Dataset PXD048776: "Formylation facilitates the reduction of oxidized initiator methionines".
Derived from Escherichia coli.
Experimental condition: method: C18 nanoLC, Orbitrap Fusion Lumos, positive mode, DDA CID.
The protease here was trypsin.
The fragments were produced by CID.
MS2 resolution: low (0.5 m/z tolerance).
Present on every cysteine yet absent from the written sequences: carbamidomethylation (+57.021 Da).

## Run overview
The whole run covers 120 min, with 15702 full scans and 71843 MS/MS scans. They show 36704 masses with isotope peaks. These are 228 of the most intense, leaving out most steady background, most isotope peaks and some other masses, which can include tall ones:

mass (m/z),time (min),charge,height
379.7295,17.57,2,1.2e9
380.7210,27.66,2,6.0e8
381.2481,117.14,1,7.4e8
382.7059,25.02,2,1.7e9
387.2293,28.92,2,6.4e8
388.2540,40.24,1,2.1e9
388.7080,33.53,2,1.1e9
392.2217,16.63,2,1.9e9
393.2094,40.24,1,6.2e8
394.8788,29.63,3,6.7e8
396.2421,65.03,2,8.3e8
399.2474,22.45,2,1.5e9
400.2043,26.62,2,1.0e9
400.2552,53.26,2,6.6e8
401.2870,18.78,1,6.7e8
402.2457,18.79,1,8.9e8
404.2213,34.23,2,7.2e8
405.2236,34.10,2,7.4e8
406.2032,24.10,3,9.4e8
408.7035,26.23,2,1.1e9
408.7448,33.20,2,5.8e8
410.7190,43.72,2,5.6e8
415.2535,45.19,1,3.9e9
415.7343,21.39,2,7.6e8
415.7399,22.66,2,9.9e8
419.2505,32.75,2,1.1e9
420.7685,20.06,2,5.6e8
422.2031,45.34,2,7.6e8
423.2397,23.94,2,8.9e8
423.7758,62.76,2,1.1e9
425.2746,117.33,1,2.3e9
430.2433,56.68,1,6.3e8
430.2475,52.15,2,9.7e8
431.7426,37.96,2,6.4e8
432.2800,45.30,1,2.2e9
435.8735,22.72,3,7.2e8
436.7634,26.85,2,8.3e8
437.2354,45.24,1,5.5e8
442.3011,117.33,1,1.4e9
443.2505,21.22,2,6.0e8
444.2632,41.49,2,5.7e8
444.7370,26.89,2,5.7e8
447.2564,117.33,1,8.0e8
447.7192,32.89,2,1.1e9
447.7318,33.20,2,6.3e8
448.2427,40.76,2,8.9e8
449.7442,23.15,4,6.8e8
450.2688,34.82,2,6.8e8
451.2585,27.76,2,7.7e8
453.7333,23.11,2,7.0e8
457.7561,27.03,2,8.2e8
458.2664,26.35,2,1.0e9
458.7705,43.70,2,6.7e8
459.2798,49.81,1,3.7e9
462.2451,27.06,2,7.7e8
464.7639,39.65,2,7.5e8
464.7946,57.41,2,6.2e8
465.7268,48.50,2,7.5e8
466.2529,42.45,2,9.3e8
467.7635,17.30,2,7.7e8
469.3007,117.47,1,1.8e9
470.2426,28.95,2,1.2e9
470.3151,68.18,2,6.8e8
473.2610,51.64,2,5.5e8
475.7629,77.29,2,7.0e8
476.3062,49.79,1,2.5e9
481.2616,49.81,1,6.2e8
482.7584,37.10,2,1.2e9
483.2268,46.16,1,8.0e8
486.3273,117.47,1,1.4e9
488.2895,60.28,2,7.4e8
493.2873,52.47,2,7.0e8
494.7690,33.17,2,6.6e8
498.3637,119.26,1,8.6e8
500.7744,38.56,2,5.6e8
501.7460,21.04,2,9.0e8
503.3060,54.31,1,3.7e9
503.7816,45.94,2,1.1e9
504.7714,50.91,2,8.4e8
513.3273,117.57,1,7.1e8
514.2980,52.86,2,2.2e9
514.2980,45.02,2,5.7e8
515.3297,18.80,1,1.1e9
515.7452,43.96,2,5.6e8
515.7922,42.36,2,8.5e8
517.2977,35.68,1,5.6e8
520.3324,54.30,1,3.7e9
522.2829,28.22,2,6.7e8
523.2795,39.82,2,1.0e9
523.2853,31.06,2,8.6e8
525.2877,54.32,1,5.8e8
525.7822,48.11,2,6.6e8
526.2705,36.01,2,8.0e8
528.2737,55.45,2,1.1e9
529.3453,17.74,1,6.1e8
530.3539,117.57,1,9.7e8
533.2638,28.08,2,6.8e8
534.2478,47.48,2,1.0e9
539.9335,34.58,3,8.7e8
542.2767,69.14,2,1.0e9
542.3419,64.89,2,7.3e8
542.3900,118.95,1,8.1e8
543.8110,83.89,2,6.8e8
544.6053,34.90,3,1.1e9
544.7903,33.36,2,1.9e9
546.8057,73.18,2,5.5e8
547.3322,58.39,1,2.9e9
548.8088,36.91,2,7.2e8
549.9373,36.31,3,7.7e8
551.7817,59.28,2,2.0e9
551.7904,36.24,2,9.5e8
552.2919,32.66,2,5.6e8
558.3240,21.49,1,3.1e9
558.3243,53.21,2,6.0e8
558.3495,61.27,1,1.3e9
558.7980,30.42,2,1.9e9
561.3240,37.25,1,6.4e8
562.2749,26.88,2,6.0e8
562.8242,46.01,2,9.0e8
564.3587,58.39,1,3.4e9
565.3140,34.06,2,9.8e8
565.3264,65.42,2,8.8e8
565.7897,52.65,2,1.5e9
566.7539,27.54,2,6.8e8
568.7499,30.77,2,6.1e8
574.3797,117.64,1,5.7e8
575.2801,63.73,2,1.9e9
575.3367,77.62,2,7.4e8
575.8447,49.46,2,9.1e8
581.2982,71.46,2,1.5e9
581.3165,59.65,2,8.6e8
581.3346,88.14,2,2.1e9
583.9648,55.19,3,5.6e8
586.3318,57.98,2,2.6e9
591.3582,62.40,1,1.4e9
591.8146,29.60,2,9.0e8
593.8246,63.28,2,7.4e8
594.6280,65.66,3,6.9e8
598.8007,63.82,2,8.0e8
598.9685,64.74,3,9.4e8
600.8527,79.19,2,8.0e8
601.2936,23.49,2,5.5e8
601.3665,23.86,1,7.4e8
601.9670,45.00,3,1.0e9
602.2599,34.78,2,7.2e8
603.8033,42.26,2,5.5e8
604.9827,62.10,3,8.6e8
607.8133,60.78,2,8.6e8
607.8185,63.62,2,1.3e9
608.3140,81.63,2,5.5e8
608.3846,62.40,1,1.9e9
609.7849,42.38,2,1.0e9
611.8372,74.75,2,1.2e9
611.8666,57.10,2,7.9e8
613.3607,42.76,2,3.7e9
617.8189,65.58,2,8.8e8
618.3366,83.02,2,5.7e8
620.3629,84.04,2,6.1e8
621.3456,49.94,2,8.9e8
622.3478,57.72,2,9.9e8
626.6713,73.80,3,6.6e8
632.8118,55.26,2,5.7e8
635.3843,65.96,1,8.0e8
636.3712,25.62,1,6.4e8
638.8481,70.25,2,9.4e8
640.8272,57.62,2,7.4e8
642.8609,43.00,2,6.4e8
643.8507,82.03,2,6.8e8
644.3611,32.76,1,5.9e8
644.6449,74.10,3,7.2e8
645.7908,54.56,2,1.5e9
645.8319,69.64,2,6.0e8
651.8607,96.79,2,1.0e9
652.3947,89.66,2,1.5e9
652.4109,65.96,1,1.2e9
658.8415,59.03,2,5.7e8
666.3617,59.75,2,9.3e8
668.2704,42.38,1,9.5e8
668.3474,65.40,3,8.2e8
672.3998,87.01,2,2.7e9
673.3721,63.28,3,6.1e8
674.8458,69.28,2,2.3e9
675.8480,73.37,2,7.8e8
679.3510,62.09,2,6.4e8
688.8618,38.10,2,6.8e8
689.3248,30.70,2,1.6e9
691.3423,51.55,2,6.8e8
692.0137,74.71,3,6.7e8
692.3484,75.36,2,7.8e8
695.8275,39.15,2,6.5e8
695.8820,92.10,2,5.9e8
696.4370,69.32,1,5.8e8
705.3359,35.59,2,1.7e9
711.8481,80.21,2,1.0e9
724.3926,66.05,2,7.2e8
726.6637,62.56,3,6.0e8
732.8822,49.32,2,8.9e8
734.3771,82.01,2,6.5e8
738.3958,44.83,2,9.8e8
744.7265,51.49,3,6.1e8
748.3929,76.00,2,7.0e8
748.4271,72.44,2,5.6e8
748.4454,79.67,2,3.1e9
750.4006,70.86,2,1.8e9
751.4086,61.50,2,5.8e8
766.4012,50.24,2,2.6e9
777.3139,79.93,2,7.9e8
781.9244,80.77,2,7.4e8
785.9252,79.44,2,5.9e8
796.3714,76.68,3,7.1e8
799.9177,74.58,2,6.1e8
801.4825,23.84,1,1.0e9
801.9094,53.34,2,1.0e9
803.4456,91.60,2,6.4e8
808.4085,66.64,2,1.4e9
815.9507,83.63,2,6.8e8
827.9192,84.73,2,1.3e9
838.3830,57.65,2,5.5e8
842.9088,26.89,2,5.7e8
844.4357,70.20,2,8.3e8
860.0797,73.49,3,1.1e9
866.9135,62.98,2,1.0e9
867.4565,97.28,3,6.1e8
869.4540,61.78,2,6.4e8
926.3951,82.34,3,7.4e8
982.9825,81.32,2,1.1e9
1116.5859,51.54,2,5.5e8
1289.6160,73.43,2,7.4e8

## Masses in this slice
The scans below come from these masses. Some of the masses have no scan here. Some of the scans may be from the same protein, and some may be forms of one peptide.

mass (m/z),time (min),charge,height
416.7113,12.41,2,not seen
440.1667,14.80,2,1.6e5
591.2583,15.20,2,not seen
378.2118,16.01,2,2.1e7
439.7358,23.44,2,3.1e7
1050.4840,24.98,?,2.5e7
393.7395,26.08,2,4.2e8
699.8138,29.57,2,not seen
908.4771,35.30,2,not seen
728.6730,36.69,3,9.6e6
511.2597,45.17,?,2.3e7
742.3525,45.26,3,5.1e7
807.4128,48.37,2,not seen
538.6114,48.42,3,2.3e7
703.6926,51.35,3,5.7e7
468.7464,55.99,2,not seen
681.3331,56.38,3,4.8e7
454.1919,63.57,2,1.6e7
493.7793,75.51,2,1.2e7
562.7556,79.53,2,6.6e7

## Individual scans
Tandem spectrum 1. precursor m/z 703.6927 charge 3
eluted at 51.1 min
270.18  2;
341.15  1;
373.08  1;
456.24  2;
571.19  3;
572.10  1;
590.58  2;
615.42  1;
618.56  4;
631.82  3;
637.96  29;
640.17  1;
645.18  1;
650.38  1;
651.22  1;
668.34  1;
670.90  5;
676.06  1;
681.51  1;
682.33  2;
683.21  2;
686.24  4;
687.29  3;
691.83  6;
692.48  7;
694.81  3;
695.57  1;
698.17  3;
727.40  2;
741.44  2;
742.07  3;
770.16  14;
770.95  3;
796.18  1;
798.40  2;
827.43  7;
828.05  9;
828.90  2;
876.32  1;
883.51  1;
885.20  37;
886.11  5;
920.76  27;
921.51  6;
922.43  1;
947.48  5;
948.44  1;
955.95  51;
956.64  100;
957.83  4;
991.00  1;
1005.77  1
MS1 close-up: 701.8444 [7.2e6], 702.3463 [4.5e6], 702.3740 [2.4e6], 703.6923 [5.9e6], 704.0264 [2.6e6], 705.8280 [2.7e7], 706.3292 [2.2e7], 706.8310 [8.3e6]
Ions assigned:
m/z 618.56: y11^2+
m/z 691.83: y12^2+
m/z 741.44: y13^2+
m/z 770.16: y14^2+
m/z 827.43: y15^2+
m/z 885.20: y16^2+
m/z 920.76: y17^2+
m/z 955.95: y18^2+
m/z 637.96: y18^3+
m/z 270.18: b3
m/z 456.24: b5
m/z 571.19: b6
m/z 572.10: b6 isotope
Interpretation: VVAADDGVM(ox)PQTIEAIQHAK
Assignment confidence: secure
Also possible: none found
From: Translation initiation factor IF-2 (infB, P0A706)

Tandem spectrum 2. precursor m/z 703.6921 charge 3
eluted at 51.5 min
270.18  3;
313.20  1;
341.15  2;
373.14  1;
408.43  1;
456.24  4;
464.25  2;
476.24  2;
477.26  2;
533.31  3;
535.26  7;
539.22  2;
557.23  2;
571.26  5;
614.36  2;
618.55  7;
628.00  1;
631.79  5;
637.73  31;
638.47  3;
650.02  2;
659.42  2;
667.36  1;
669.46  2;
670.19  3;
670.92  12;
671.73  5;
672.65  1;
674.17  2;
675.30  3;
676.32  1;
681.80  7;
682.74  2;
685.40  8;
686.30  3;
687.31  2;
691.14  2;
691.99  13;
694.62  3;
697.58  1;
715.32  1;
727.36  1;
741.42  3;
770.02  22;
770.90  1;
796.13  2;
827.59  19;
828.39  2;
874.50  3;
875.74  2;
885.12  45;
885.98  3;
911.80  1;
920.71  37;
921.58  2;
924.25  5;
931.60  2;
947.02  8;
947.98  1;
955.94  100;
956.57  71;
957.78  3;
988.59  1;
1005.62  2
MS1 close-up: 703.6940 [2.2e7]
The same precursor as scan 1 and at about the same time. The peaks in common include that scan's y12^2+, y13^2+, y14^2+, y15^2+, y16^2+, y17^2+, y18^2+ and y18^3+.
Ions assigned:
m/z 618.55: y11^2+
m/z 691.99: y12^2+
m/z 741.42: y13^2+
m/z 770.02: y14^2+
m/z 827.59: y15^2+
m/z 885.12: y16^2+
m/z 920.71: y17^2+
m/z 955.94: y18^2+
m/z 637.73: y18^3+
m/z 670.92: y19^3+
m/z 270.18: b3
m/z 341.15: b4
m/z 456.24: b5
m/z 571.26: b6
m/z 874.50: b9
Interpretation: VVAADDGVM(ox)PQTIEAIQHAK
Assignment confidence: secure
Also possible: none found
From: Translation initiation factor IF-2 (infB, P0A706)

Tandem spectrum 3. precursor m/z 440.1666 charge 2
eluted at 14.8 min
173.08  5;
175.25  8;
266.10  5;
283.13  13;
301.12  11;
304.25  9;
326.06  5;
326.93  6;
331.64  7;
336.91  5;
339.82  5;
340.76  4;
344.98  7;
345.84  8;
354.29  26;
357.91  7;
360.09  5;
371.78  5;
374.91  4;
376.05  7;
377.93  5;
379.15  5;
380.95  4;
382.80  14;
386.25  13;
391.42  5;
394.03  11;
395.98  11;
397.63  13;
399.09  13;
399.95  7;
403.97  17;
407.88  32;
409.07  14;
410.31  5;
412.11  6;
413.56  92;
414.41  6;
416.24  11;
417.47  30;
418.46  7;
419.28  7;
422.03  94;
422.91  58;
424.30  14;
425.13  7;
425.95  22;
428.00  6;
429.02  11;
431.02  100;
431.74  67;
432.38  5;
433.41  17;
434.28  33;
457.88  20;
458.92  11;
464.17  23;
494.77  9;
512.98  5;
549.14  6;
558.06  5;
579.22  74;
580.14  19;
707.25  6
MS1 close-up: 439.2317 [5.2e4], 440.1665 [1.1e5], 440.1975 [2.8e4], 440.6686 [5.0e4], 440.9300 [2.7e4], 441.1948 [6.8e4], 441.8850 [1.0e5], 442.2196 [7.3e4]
Ions assigned:
m/z 175.25: y1
m/z 304.25: y2
m/z 464.17: y3
m/z 579.22: y4
m/z 707.25: y5
m/z 354.29: y5^2+
m/z 382.80: y6^2+
m/z 173.08: b2
m/z 301.12: b3
m/z 416.24: b4
m/z 283.13: b3-H2O
m/z 399.09: b4-NH3
m/z 431.02: prec-H2O^2+
m/z 580.14: y4 isotope
Interpretation: DGQDCER
Assignment confidence: secure
Also possible: none found
From: Pyruvate dehydrogenase E1 component (aceE, P0AFG9)

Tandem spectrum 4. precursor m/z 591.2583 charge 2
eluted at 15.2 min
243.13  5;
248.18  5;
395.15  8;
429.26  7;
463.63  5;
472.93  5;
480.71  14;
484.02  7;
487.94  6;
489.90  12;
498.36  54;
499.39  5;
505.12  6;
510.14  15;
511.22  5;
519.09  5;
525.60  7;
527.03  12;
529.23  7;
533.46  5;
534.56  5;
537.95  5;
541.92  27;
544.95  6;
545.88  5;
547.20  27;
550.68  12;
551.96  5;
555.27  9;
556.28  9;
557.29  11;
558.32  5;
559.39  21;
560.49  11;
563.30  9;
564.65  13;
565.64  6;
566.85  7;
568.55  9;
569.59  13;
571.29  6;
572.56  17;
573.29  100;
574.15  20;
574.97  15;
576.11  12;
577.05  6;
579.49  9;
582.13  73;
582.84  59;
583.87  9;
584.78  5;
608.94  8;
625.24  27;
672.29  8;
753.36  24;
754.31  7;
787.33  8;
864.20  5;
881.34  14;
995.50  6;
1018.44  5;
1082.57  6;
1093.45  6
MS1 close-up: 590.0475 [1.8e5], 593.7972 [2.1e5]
Ions assigned:
m/z 248.18: y2
m/z 395.15: y3
m/z 510.14: y4
m/z 625.24: y5
m/z 753.36: y6
m/z 881.34: y7
m/z 995.50: y8
m/z 498.36: y8^2+
m/z 1082.57: y9
m/z 541.92: y9^2+
m/z 429.26: b4
m/z 557.29: b5
m/z 672.29: b6
m/z 787.33: b7
m/z 1018.44: b9-NH3
m/z 529.23: a5
m/z 582.13: prec-H2O^2+
m/z 511.22: y4 isotope
m/z 558.32: b5 isotope
m/z 754.31: y6 isotope
Interpretation: VSNQQDDM(ox)TK
Assignment confidence: secure
Also possible: none found
From: Translation initiation factor IF-2 (infB, P0A706)

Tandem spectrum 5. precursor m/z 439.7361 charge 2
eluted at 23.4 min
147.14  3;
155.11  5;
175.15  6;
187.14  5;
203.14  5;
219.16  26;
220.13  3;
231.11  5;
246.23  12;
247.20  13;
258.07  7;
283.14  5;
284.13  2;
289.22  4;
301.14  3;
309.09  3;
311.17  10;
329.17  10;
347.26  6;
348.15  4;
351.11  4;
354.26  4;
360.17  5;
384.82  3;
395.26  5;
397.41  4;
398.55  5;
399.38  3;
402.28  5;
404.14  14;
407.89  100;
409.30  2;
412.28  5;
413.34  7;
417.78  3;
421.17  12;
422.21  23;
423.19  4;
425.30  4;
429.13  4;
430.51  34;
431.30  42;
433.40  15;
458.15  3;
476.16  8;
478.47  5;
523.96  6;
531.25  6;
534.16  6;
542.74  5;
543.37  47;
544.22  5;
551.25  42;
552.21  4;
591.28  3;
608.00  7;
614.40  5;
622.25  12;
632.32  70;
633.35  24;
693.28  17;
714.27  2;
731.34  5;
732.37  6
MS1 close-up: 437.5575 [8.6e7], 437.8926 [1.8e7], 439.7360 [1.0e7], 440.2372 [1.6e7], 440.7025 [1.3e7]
Ions assigned:
m/z 147.14: y1
m/z 246.23: y2
m/z 402.28: y4
m/z 531.25: y5
m/z 632.32: y6
m/z 731.34: y7
m/z 247.20: b2
m/z 534.16: b5
m/z 732.37: b7
m/z 614.40: y6-H2O
m/z 219.16: a2
m/z 430.51: prec-H2O^2+
Interpretation: M(ox)VTEGVVK
Assignment confidence: secure
Also possible: none found
From: Translation initiation factor IF-2 (infB, P0A706)

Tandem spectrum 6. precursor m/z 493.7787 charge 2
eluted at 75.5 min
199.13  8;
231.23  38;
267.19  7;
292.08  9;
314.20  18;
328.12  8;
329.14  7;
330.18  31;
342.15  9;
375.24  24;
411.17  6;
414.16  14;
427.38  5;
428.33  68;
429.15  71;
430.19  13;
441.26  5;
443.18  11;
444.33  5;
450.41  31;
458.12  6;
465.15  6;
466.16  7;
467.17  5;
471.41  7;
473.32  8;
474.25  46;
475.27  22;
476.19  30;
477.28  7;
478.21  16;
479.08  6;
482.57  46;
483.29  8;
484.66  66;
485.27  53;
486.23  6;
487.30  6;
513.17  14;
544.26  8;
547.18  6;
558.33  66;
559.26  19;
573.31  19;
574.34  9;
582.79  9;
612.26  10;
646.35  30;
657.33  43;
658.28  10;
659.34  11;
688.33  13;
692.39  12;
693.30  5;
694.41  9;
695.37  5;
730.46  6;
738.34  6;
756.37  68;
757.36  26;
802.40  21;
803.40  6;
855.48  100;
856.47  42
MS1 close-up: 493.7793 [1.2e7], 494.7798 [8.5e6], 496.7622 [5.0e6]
Ions assigned:
m/z 231.23: y2
m/z 330.18: y3
m/z 443.18: y4
m/z 558.33: y5
m/z 659.34: y6
m/z 730.46: y7
m/z 328.12: b4
m/z 429.15: b5
m/z 544.26: b6
m/z 657.33: b7
m/z 756.37: b8
m/z 855.48: b9
m/z 411.17: b5-H2O
m/z 738.34: b8-H2O
m/z 484.66: prec-H2O^2+
m/z 430.19: b5 isotope
m/z 559.26: y5 isotope
m/z 658.28: b7 isotope
m/z 757.36: b8 isotope
m/z 856.47: b9 isotope
Interpretation: GAQATDIVVL
Assignment confidence: secure
Also possible: none found
From: Translation initiation factor IF-2 (infB, P0A706)

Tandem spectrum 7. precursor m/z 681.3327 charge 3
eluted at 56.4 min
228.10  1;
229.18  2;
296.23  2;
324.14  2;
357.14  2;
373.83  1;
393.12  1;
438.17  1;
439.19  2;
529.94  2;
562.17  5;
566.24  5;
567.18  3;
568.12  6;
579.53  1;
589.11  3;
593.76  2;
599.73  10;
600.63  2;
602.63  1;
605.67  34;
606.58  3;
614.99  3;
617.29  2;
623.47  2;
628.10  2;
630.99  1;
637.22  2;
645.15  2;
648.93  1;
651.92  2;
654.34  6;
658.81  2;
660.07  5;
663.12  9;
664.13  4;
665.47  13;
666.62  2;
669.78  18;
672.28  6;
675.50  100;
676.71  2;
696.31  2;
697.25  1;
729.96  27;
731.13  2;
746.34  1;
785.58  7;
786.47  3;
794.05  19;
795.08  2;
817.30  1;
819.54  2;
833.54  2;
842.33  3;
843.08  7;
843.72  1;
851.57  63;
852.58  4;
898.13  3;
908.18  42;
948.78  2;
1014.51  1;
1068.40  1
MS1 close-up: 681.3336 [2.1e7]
Ions assigned:
m/z 617.29: y5
m/z 614.99: y11^2+
m/z 665.47: y12^2+
m/z 729.96: y13^2+
m/z 794.05: y14^2+
m/z 908.18: y16^2+
m/z 605.67: y16^3+
m/z 599.73: y16-H2O^3+
m/z 439.19: b4-NH3
m/z 566.24: b5-H2O
m/z 696.31: b6-NH3
m/z 851.57: y15^2+ or b15^2+
m/z 675.50: prec-H2O^3+
m/z 697.25: b6-NH3 isotope
Interpretation: QVIDQETAQLVAEEM(ox)GHK
Assignment confidence: secure
Also possible: none found
From: Translation initiation factor IF-2 (infB, P0A706)

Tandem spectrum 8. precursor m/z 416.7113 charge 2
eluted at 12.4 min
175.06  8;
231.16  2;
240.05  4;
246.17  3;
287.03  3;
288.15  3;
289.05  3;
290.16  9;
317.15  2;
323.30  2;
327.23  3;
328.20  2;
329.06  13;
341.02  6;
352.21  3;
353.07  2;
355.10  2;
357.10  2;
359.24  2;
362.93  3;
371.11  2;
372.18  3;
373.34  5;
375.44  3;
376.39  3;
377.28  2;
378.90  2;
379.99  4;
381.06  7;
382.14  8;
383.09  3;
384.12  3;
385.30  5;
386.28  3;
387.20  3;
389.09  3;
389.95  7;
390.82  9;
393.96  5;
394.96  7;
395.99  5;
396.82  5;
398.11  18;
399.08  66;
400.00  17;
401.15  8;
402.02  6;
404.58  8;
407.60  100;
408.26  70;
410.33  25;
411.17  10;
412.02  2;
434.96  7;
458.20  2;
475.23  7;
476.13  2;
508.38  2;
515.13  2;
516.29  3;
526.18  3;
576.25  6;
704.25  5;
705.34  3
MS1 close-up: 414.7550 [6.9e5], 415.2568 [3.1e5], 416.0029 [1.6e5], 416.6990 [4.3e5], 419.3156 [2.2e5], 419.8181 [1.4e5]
Ions assigned:
m/z 175.06: y1
m/z 246.17: y2
m/z 704.25: y6
m/z 329.06: b3
m/z 458.20: b4
m/z 357.10: y3-H2O
m/z 407.60: prec-H2O^2+
m/z 705.34: y6 isotope
Interpretation: KAEEEAR
Assignment confidence: uncertain
Also possible: none found
From: Translation initiation factor IF-2 (infB, P0A706), if the peptide is right

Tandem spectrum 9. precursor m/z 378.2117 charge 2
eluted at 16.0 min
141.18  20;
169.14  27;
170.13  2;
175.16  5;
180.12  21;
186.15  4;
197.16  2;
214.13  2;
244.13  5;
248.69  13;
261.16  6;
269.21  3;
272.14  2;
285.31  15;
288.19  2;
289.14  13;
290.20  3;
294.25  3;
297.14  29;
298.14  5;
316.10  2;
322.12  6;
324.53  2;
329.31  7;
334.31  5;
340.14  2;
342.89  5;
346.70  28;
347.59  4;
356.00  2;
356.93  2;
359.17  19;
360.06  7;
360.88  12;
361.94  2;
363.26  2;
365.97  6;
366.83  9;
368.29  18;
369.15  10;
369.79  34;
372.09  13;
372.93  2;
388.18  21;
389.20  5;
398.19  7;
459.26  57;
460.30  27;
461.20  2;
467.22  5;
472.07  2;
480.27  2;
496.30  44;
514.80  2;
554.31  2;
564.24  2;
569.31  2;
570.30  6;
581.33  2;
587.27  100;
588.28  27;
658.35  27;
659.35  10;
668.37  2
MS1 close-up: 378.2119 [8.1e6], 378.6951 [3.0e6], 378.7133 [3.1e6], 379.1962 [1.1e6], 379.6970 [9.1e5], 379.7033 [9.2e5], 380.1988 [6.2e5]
Ions assigned:
m/z 175.16: y1
m/z 289.14: y2
m/z 388.18: y3
m/z 459.26: y4
m/z 587.27: y5
m/z 294.25: y5^2+
m/z 658.35: y6
m/z 169.14: b2
m/z 297.14: b3
m/z 368.29: b4
m/z 467.22: b5
m/z 581.33: b6
m/z 569.31: y5-H2O
m/z 570.30: y5-NH3
m/z 141.18: a2
m/z 269.21: a3
m/z 340.14: a4
m/z 389.20: y3 isotope
m/z 588.28: y5 isotope
m/z 659.35: y6 isotope
Interpretation: PAQAVNR
Assignment confidence: secure
Also possible: none found
From: Translation initiation factor IF-2 (infB, P0A706)

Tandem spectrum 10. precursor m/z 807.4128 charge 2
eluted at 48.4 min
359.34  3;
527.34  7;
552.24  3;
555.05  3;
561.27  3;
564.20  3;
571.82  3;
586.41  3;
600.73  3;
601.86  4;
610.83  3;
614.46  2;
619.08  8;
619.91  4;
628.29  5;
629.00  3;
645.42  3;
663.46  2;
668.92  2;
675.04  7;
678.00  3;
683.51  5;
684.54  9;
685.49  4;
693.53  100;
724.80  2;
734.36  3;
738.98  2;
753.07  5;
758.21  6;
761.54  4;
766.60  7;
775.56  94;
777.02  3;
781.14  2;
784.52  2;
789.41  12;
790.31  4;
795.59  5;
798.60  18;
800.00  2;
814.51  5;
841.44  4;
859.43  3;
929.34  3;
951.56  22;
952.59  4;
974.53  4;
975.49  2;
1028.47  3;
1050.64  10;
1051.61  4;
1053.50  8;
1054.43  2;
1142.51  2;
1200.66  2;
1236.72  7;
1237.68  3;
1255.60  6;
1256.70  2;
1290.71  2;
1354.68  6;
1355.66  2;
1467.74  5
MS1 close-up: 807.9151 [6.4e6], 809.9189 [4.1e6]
Ions assigned:
m/z 359.34: y3
m/z 586.41: y5
m/z 685.49: y6
m/z 814.51: y7
m/z 951.56: y8
m/z 1050.64: y9
m/z 1236.72: y11
m/z 683.51: y12^2+
m/z 564.20: b5
m/z 929.34: b8
m/z 1028.47: b9
m/z 1142.51: b10
m/z 1255.60: b11
m/z 1354.68: b12
m/z 1467.74: b13
m/z 645.42: b6-H2O
m/z 798.60: prec-H2O^2+
m/z 952.59: y8 isotope
m/z 1051.61: y9 isotope
m/z 1256.70: b11 isotope
m/z 1355.66: b12 isotope
Interpretation: M(ox)TEGEVHEVNIVLK
Assignment confidence: secure
Also possible: none found
From: Translation initiation factor IF-2 (infB, P0A706)

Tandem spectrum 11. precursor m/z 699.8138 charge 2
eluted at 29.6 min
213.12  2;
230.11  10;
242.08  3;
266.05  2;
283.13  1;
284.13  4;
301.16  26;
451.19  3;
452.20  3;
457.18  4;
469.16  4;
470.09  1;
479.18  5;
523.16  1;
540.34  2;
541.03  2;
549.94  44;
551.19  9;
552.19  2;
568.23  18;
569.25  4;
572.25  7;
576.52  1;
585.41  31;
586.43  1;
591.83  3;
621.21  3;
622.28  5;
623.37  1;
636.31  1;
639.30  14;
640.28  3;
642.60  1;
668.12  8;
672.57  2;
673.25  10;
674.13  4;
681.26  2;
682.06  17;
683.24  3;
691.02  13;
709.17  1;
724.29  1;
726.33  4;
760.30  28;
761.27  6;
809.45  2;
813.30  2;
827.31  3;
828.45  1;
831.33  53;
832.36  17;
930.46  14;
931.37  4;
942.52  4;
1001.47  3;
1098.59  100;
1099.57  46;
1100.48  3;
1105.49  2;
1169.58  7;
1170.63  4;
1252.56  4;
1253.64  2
Ions assigned:
m/z 457.18: y3
m/z 572.25: y4
m/z 673.25: y5
m/z 760.30: y6
m/z 831.33: y7
m/z 930.46: y8
m/z 1001.47: y9
m/z 1098.59: y10
m/z 549.94: y10^2+
m/z 1169.58: y11
m/z 585.41: y11^2+
m/z 230.11: b2
m/z 301.16: b3
m/z 469.16: b5
m/z 568.23: b6
m/z 639.30: b7
m/z 726.33: b8
m/z 827.31: b9
m/z 942.52: b10
m/z 1105.49: b11
m/z 1252.56: b12
m/z 813.30: y7-H2O
m/z 283.13: b3-H2O
m/z 284.13: b3-NH3
m/z 451.19: b5-H2O
m/z 452.20: b5-NH3
m/z 551.19: b6-NH3
m/z 622.28: b7-NH3
m/z 809.45: b9-H2O
m/z 540.34: a6
m/z 691.02: prec-H2O^2+
m/z 470.09: b5 isotope
m/z 552.19: b6-NH3 isotope
m/z 569.25: b6 isotope
m/z 623.37: b7-NH3 isotope
m/z 640.28: b7 isotope
m/z 674.13: y5 isotope
m/z 761.27: y6 isotope
m/z 828.45: b9 isotope
m/z 832.36: y7 isotope
m/z 931.37: y8 isotope
m/z 1099.57: y10 isotope
m/z 1170.63: y11 isotope
m/z 1253.64: b12 isotope
Interpretation: NDAPAVASTDYM(ox)K
Assignment confidence: secure
Also possible: none found
From: Pyruvate dehydrogenase E1 component (aceE, P0AFG9)

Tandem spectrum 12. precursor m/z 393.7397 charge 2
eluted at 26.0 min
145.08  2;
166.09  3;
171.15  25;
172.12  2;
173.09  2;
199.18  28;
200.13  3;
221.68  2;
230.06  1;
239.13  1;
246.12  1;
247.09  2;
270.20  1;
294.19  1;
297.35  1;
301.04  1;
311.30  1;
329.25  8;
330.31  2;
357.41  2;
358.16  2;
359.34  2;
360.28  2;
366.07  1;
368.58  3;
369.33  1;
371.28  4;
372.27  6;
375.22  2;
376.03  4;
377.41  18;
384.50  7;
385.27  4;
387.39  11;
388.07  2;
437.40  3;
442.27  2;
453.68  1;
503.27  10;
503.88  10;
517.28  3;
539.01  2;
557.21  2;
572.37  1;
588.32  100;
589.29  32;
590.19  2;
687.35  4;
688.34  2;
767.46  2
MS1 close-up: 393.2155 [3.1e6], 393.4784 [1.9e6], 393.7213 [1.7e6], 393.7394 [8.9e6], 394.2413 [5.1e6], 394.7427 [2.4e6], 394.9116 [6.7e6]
Ions assigned:
m/z 517.28: y5
m/z 588.32: y6
m/z 687.35: y7
m/z 199.18: b2
m/z 171.15: a2
m/z 589.29: y6 isotope
m/z 688.34: y7 isotope
Interpretation: VVADAIAK
Assignment confidence: uncertain
Also possible: none found
From: Pyruvate dehydrogenase E1 component (aceE, P0AFG9), if the peptide is right

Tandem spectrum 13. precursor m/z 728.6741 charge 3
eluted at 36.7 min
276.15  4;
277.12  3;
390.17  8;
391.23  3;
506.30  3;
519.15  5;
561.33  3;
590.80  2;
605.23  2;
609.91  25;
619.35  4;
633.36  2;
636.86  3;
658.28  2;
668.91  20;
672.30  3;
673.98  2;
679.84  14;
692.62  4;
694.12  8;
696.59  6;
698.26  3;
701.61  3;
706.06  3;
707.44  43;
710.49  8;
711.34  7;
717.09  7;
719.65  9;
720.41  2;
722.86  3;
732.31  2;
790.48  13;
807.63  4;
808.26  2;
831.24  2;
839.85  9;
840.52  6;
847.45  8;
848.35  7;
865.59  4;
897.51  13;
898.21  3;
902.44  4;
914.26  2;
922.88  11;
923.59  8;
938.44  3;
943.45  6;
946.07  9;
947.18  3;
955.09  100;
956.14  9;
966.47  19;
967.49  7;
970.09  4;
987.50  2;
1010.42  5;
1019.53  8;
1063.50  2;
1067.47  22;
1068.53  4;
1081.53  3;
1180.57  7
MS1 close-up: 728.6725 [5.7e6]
Ions assigned:
m/z 633.36: y6
m/z 966.47: y9
m/z 1081.53: y10
m/z 619.35: y11^2+
m/z 668.91: y12^2+
m/z 790.48: y14^2+
m/z 839.85: y15^2+
m/z 897.51: y16^2+
m/z 955.09: y17^2+
m/z 679.84: y18^3+
m/z 276.15: b2
m/z 506.30: b4
m/z 605.23: b5
m/z 609.91: b10^2+
m/z 970.09: b17^2+
m/z 946.07: y17-H2O^2+
m/z 847.45: b14-H2O^2+
m/z 967.49: y9 isotope
Interpretation: FKDDVNEVRN(deam)GM(ox)ECGIGVK
Assignment confidence: probable
Also possible: none found
From: Translation initiation factor IF-2 (infB, P0A706)

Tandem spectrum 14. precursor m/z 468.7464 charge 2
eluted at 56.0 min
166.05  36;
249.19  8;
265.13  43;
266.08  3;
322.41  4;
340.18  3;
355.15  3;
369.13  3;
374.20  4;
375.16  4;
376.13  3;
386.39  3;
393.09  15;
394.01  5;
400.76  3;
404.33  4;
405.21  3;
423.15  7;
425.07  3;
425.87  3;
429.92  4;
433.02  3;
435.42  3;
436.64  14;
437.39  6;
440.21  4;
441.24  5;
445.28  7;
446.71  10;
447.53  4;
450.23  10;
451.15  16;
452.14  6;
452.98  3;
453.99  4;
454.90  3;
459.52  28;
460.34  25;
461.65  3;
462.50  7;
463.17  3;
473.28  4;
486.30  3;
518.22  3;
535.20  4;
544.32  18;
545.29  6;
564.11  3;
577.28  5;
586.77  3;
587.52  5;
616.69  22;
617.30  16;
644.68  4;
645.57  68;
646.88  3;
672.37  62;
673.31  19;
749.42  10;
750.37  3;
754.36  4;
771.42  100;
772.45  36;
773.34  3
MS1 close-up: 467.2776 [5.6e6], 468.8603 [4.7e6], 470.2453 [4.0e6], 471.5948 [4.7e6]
Ions assigned:
m/z 166.05: y1
m/z 265.13: y2
m/z 393.09: y3
m/z 577.28: y5
m/z 473.28: b4
m/z 544.32: b5
m/z 672.37: b6
m/z 771.42: b7
m/z 754.36: b7-NH3
m/z 445.28: a4
m/z 459.52: prec-H2O^2+
m/z 394.01: y3 isotope
m/z 545.29: b5 isotope
m/z 673.31: b6 isotope
m/z 772.45: b7 isotope
Interpretation: VPYIAQVM(ox)
Assignment confidence: secure
Also possible: none found
From: Pyruvate dehydrogenase E1 component (aceE, P0AFG9)

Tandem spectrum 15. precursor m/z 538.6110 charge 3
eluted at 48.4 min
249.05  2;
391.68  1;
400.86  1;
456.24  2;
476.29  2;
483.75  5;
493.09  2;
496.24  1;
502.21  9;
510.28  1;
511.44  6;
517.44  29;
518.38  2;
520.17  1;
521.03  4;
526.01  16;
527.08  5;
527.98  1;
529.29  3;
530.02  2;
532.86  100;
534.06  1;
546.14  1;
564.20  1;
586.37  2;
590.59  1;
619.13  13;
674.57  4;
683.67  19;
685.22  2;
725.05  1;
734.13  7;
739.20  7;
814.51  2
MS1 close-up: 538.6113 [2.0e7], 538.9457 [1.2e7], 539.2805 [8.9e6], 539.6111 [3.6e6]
Ions assigned:
m/z 476.29: y8^2+
m/z 526.01: y9^2+
m/z 619.13: y11^2+
m/z 683.67: y12^2+
m/z 674.57: y12-H2O^2+
m/z 532.86: prec-H2O^3+
Interpretation: M(ox)TEGEVHEVNIVLK
Assignment confidence: secure
Also possible: none found
From: Translation initiation factor IF-2 (infB, P0A706)

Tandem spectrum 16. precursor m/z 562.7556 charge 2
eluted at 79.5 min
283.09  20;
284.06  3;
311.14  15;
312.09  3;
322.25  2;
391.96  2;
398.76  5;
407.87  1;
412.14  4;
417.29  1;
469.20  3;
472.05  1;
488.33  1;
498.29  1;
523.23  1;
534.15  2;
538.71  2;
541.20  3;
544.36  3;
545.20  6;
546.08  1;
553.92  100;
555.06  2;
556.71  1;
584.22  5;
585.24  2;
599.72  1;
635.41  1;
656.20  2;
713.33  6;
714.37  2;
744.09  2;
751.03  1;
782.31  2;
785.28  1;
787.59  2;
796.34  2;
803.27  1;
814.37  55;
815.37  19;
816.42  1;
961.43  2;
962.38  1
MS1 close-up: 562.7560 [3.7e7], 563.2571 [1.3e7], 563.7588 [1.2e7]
Ions assigned:
m/z 469.20: y3
m/z 584.22: y4
m/z 713.33: y5
m/z 814.37: y6
m/z 961.43: y7
m/z 311.14: b2
m/z 412.14: b3
m/z 541.20: b4
m/z 796.34: y6-H2O
m/z 398.76: y6-H2O^2+
m/z 283.09: a2
m/z 553.92: prec-H2O^2+
m/z 585.24: y4 isotope
m/z 714.37: y5 isotope
m/z 815.37: y6 isotope
m/z 962.38: y7 isotope
Interpretation: YFTEDFFR
Assignment confidence: secure
Also possible: none found
From: Aminomethyltransferase (gcvT, P27248)

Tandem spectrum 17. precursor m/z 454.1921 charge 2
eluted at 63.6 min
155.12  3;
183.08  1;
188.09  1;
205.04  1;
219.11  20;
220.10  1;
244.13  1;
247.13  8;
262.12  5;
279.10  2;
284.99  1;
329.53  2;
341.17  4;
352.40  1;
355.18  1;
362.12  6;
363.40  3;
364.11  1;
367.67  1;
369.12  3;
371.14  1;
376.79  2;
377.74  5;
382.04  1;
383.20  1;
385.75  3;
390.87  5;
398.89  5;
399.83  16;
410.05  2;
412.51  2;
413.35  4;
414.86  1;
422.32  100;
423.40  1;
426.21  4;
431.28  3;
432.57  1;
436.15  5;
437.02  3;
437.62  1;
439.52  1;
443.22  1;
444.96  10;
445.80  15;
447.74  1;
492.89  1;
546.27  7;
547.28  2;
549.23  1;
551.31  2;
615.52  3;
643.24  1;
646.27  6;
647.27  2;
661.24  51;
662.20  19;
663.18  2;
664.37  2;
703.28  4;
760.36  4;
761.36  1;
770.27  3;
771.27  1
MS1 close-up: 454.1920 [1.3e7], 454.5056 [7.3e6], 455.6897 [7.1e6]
Ions assigned:
m/z 262.12: y2
m/z 546.27: y4
m/z 661.24: y5
m/z 760.36: y6
m/z 247.13: b2
m/z 362.12: b3
m/z 646.27: b5
m/z 703.28: b6
m/z 219.11: a2
m/z 444.96: prec-H2O^2+
m/z 547.28: y4 isotope
m/z 647.27: b5 isotope
m/z 662.20: y5 isotope
m/z 761.36: y6 isotope
Interpretation: M(ox)VDFHGW
Assignment confidence: secure
Also possible: none found
From: Aminomethyltransferase (gcvT, P27248)

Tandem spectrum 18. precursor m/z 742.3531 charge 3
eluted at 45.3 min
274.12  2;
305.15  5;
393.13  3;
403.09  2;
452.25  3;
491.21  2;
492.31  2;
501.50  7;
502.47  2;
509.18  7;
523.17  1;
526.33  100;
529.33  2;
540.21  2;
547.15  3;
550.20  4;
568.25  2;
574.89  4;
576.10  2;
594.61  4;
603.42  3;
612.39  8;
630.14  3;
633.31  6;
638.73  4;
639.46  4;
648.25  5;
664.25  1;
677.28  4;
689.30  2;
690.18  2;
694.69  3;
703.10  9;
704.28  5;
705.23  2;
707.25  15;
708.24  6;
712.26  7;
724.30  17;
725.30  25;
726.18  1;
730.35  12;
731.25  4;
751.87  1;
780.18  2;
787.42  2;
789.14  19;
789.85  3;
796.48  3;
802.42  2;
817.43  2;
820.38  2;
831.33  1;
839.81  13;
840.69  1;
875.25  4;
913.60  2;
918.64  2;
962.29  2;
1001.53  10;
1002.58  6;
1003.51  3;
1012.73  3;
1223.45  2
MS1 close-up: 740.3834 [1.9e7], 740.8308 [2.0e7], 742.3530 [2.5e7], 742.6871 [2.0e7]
Ions assigned: nothing assigned
Interpretation: none found

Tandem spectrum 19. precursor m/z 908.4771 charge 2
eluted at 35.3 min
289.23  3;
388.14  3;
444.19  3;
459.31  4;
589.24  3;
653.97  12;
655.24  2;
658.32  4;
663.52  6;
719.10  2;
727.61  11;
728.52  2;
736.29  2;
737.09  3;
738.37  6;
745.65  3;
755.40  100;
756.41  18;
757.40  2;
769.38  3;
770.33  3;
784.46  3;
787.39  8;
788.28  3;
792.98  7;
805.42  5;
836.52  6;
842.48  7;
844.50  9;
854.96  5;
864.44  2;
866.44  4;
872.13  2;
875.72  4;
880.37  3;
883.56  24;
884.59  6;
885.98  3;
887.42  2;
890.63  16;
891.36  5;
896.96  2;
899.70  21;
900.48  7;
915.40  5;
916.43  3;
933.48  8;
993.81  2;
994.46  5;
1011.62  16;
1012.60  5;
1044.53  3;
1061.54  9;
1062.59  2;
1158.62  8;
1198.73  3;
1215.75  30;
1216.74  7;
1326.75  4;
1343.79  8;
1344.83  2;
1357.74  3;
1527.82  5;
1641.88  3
Against scan 9, this peptide measures about 1060.53 Da heavier. Shared peaks include that scan's y2, y3 and y4. Shifted by that mass: scan 9's b3 to 1357.74 (b13 here), b5 to 1527.82 (b15 here), b6 to 1641.88 (b16 here).
Ions assigned:
m/z 289.23: y2
m/z 388.14: y3
m/z 459.31: y4
m/z 755.40: y7
m/z 883.56: y8
m/z 1011.62: y9
m/z 1215.75: y11
m/z 1343.79: y12
m/z 792.98: y14^2+
m/z 836.52: y15^2+
m/z 805.42: b8
m/z 933.48: b9
m/z 1061.54: b10
m/z 1357.74: b13
m/z 1527.82: b15
m/z 1641.88: b16
m/z 738.37: y7-NH3
m/z 866.44: y8-NH3
m/z 1198.73: y11-NH3
m/z 1326.75: y12-NH3
m/z 787.39: b8-H2O
m/z 915.40: b9-H2O
m/z 1044.53: b10-NH3
m/z 899.70: prec-H2O^2+
m/z 756.41: y7 isotope
m/z 788.28: b8-H2O isotope
m/z 884.59: y8 isotope
m/z 1012.60: y9 isotope
m/z 1062.59: b10 isotope
m/z 1216.74: y11 isotope
m/z 1344.83: y12 isotope
Interpretation: GSSLQQGFQKPAQAVNR
Assignment confidence: secure
Also possible: none found
From: Translation initiation factor IF-2 (infB, P0A706)

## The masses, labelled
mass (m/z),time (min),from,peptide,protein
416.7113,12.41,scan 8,KAEEEAR (only a guess),"infB, if the peptide is right"
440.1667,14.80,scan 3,DGQDCER,aceE
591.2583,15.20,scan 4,VSNQQDDM(ox)TK,infB
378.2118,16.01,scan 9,PAQAVNR,infB
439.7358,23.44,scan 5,M(ox)VTEGVVK,infB
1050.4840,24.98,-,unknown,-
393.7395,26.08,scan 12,VVADAIAK (uncertain),"aceE, if the peptide is right"
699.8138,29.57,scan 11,NDAPAVASTDYM(ox)K,aceE
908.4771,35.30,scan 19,GSSLQQGFQKPAQAVNR,infB
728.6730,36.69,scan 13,FKDDVNEVRN(deam)GM(ox)ECGIGVK,infB
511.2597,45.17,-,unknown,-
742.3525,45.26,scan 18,unknown,-
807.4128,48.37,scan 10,M(ox)TEGEVHEVNIVLK,infB
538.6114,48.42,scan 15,M(ox)TEGEVHEVNIVLK,infB
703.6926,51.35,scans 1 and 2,VVAADDGVM(ox)PQTIEAIQHAK,infB
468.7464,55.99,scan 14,VPYIAQVM(ox),aceE
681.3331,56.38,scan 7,QVIDQETAQLVAEEM(ox)GHK,infB
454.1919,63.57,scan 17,M(ox)VDFHGW,gcvT
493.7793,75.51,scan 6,GAQATDIVVL,infB
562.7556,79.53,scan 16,YFTEDFFR,gcvT

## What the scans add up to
- Scans 1, 2, 4, 5, 6, 7, 9, 10, 13, 15 and 19: 9 peptides of Translation initiation factor IF-2 (infB, P0A706). These scans cover residues 158-167, 292-308, 347-364, 458-487, 681-694, 816-823 and 848-866 of its 890 residues. Scan 8 may belong here too.
- Scans 3, 11 and 14: 3 peptides of Pyruvate dehydrogenase E1 component (aceE, P0AFG9). These scans cover residues 768-774 and 786-806 of its 887 residues. Scan 12 may belong here too.
- Scans 16 and 17: 2 peptides of Aminomethyltransferase (gcvT, P27248). These scans cover residues 18-24 and 103-110 of its 364 residues.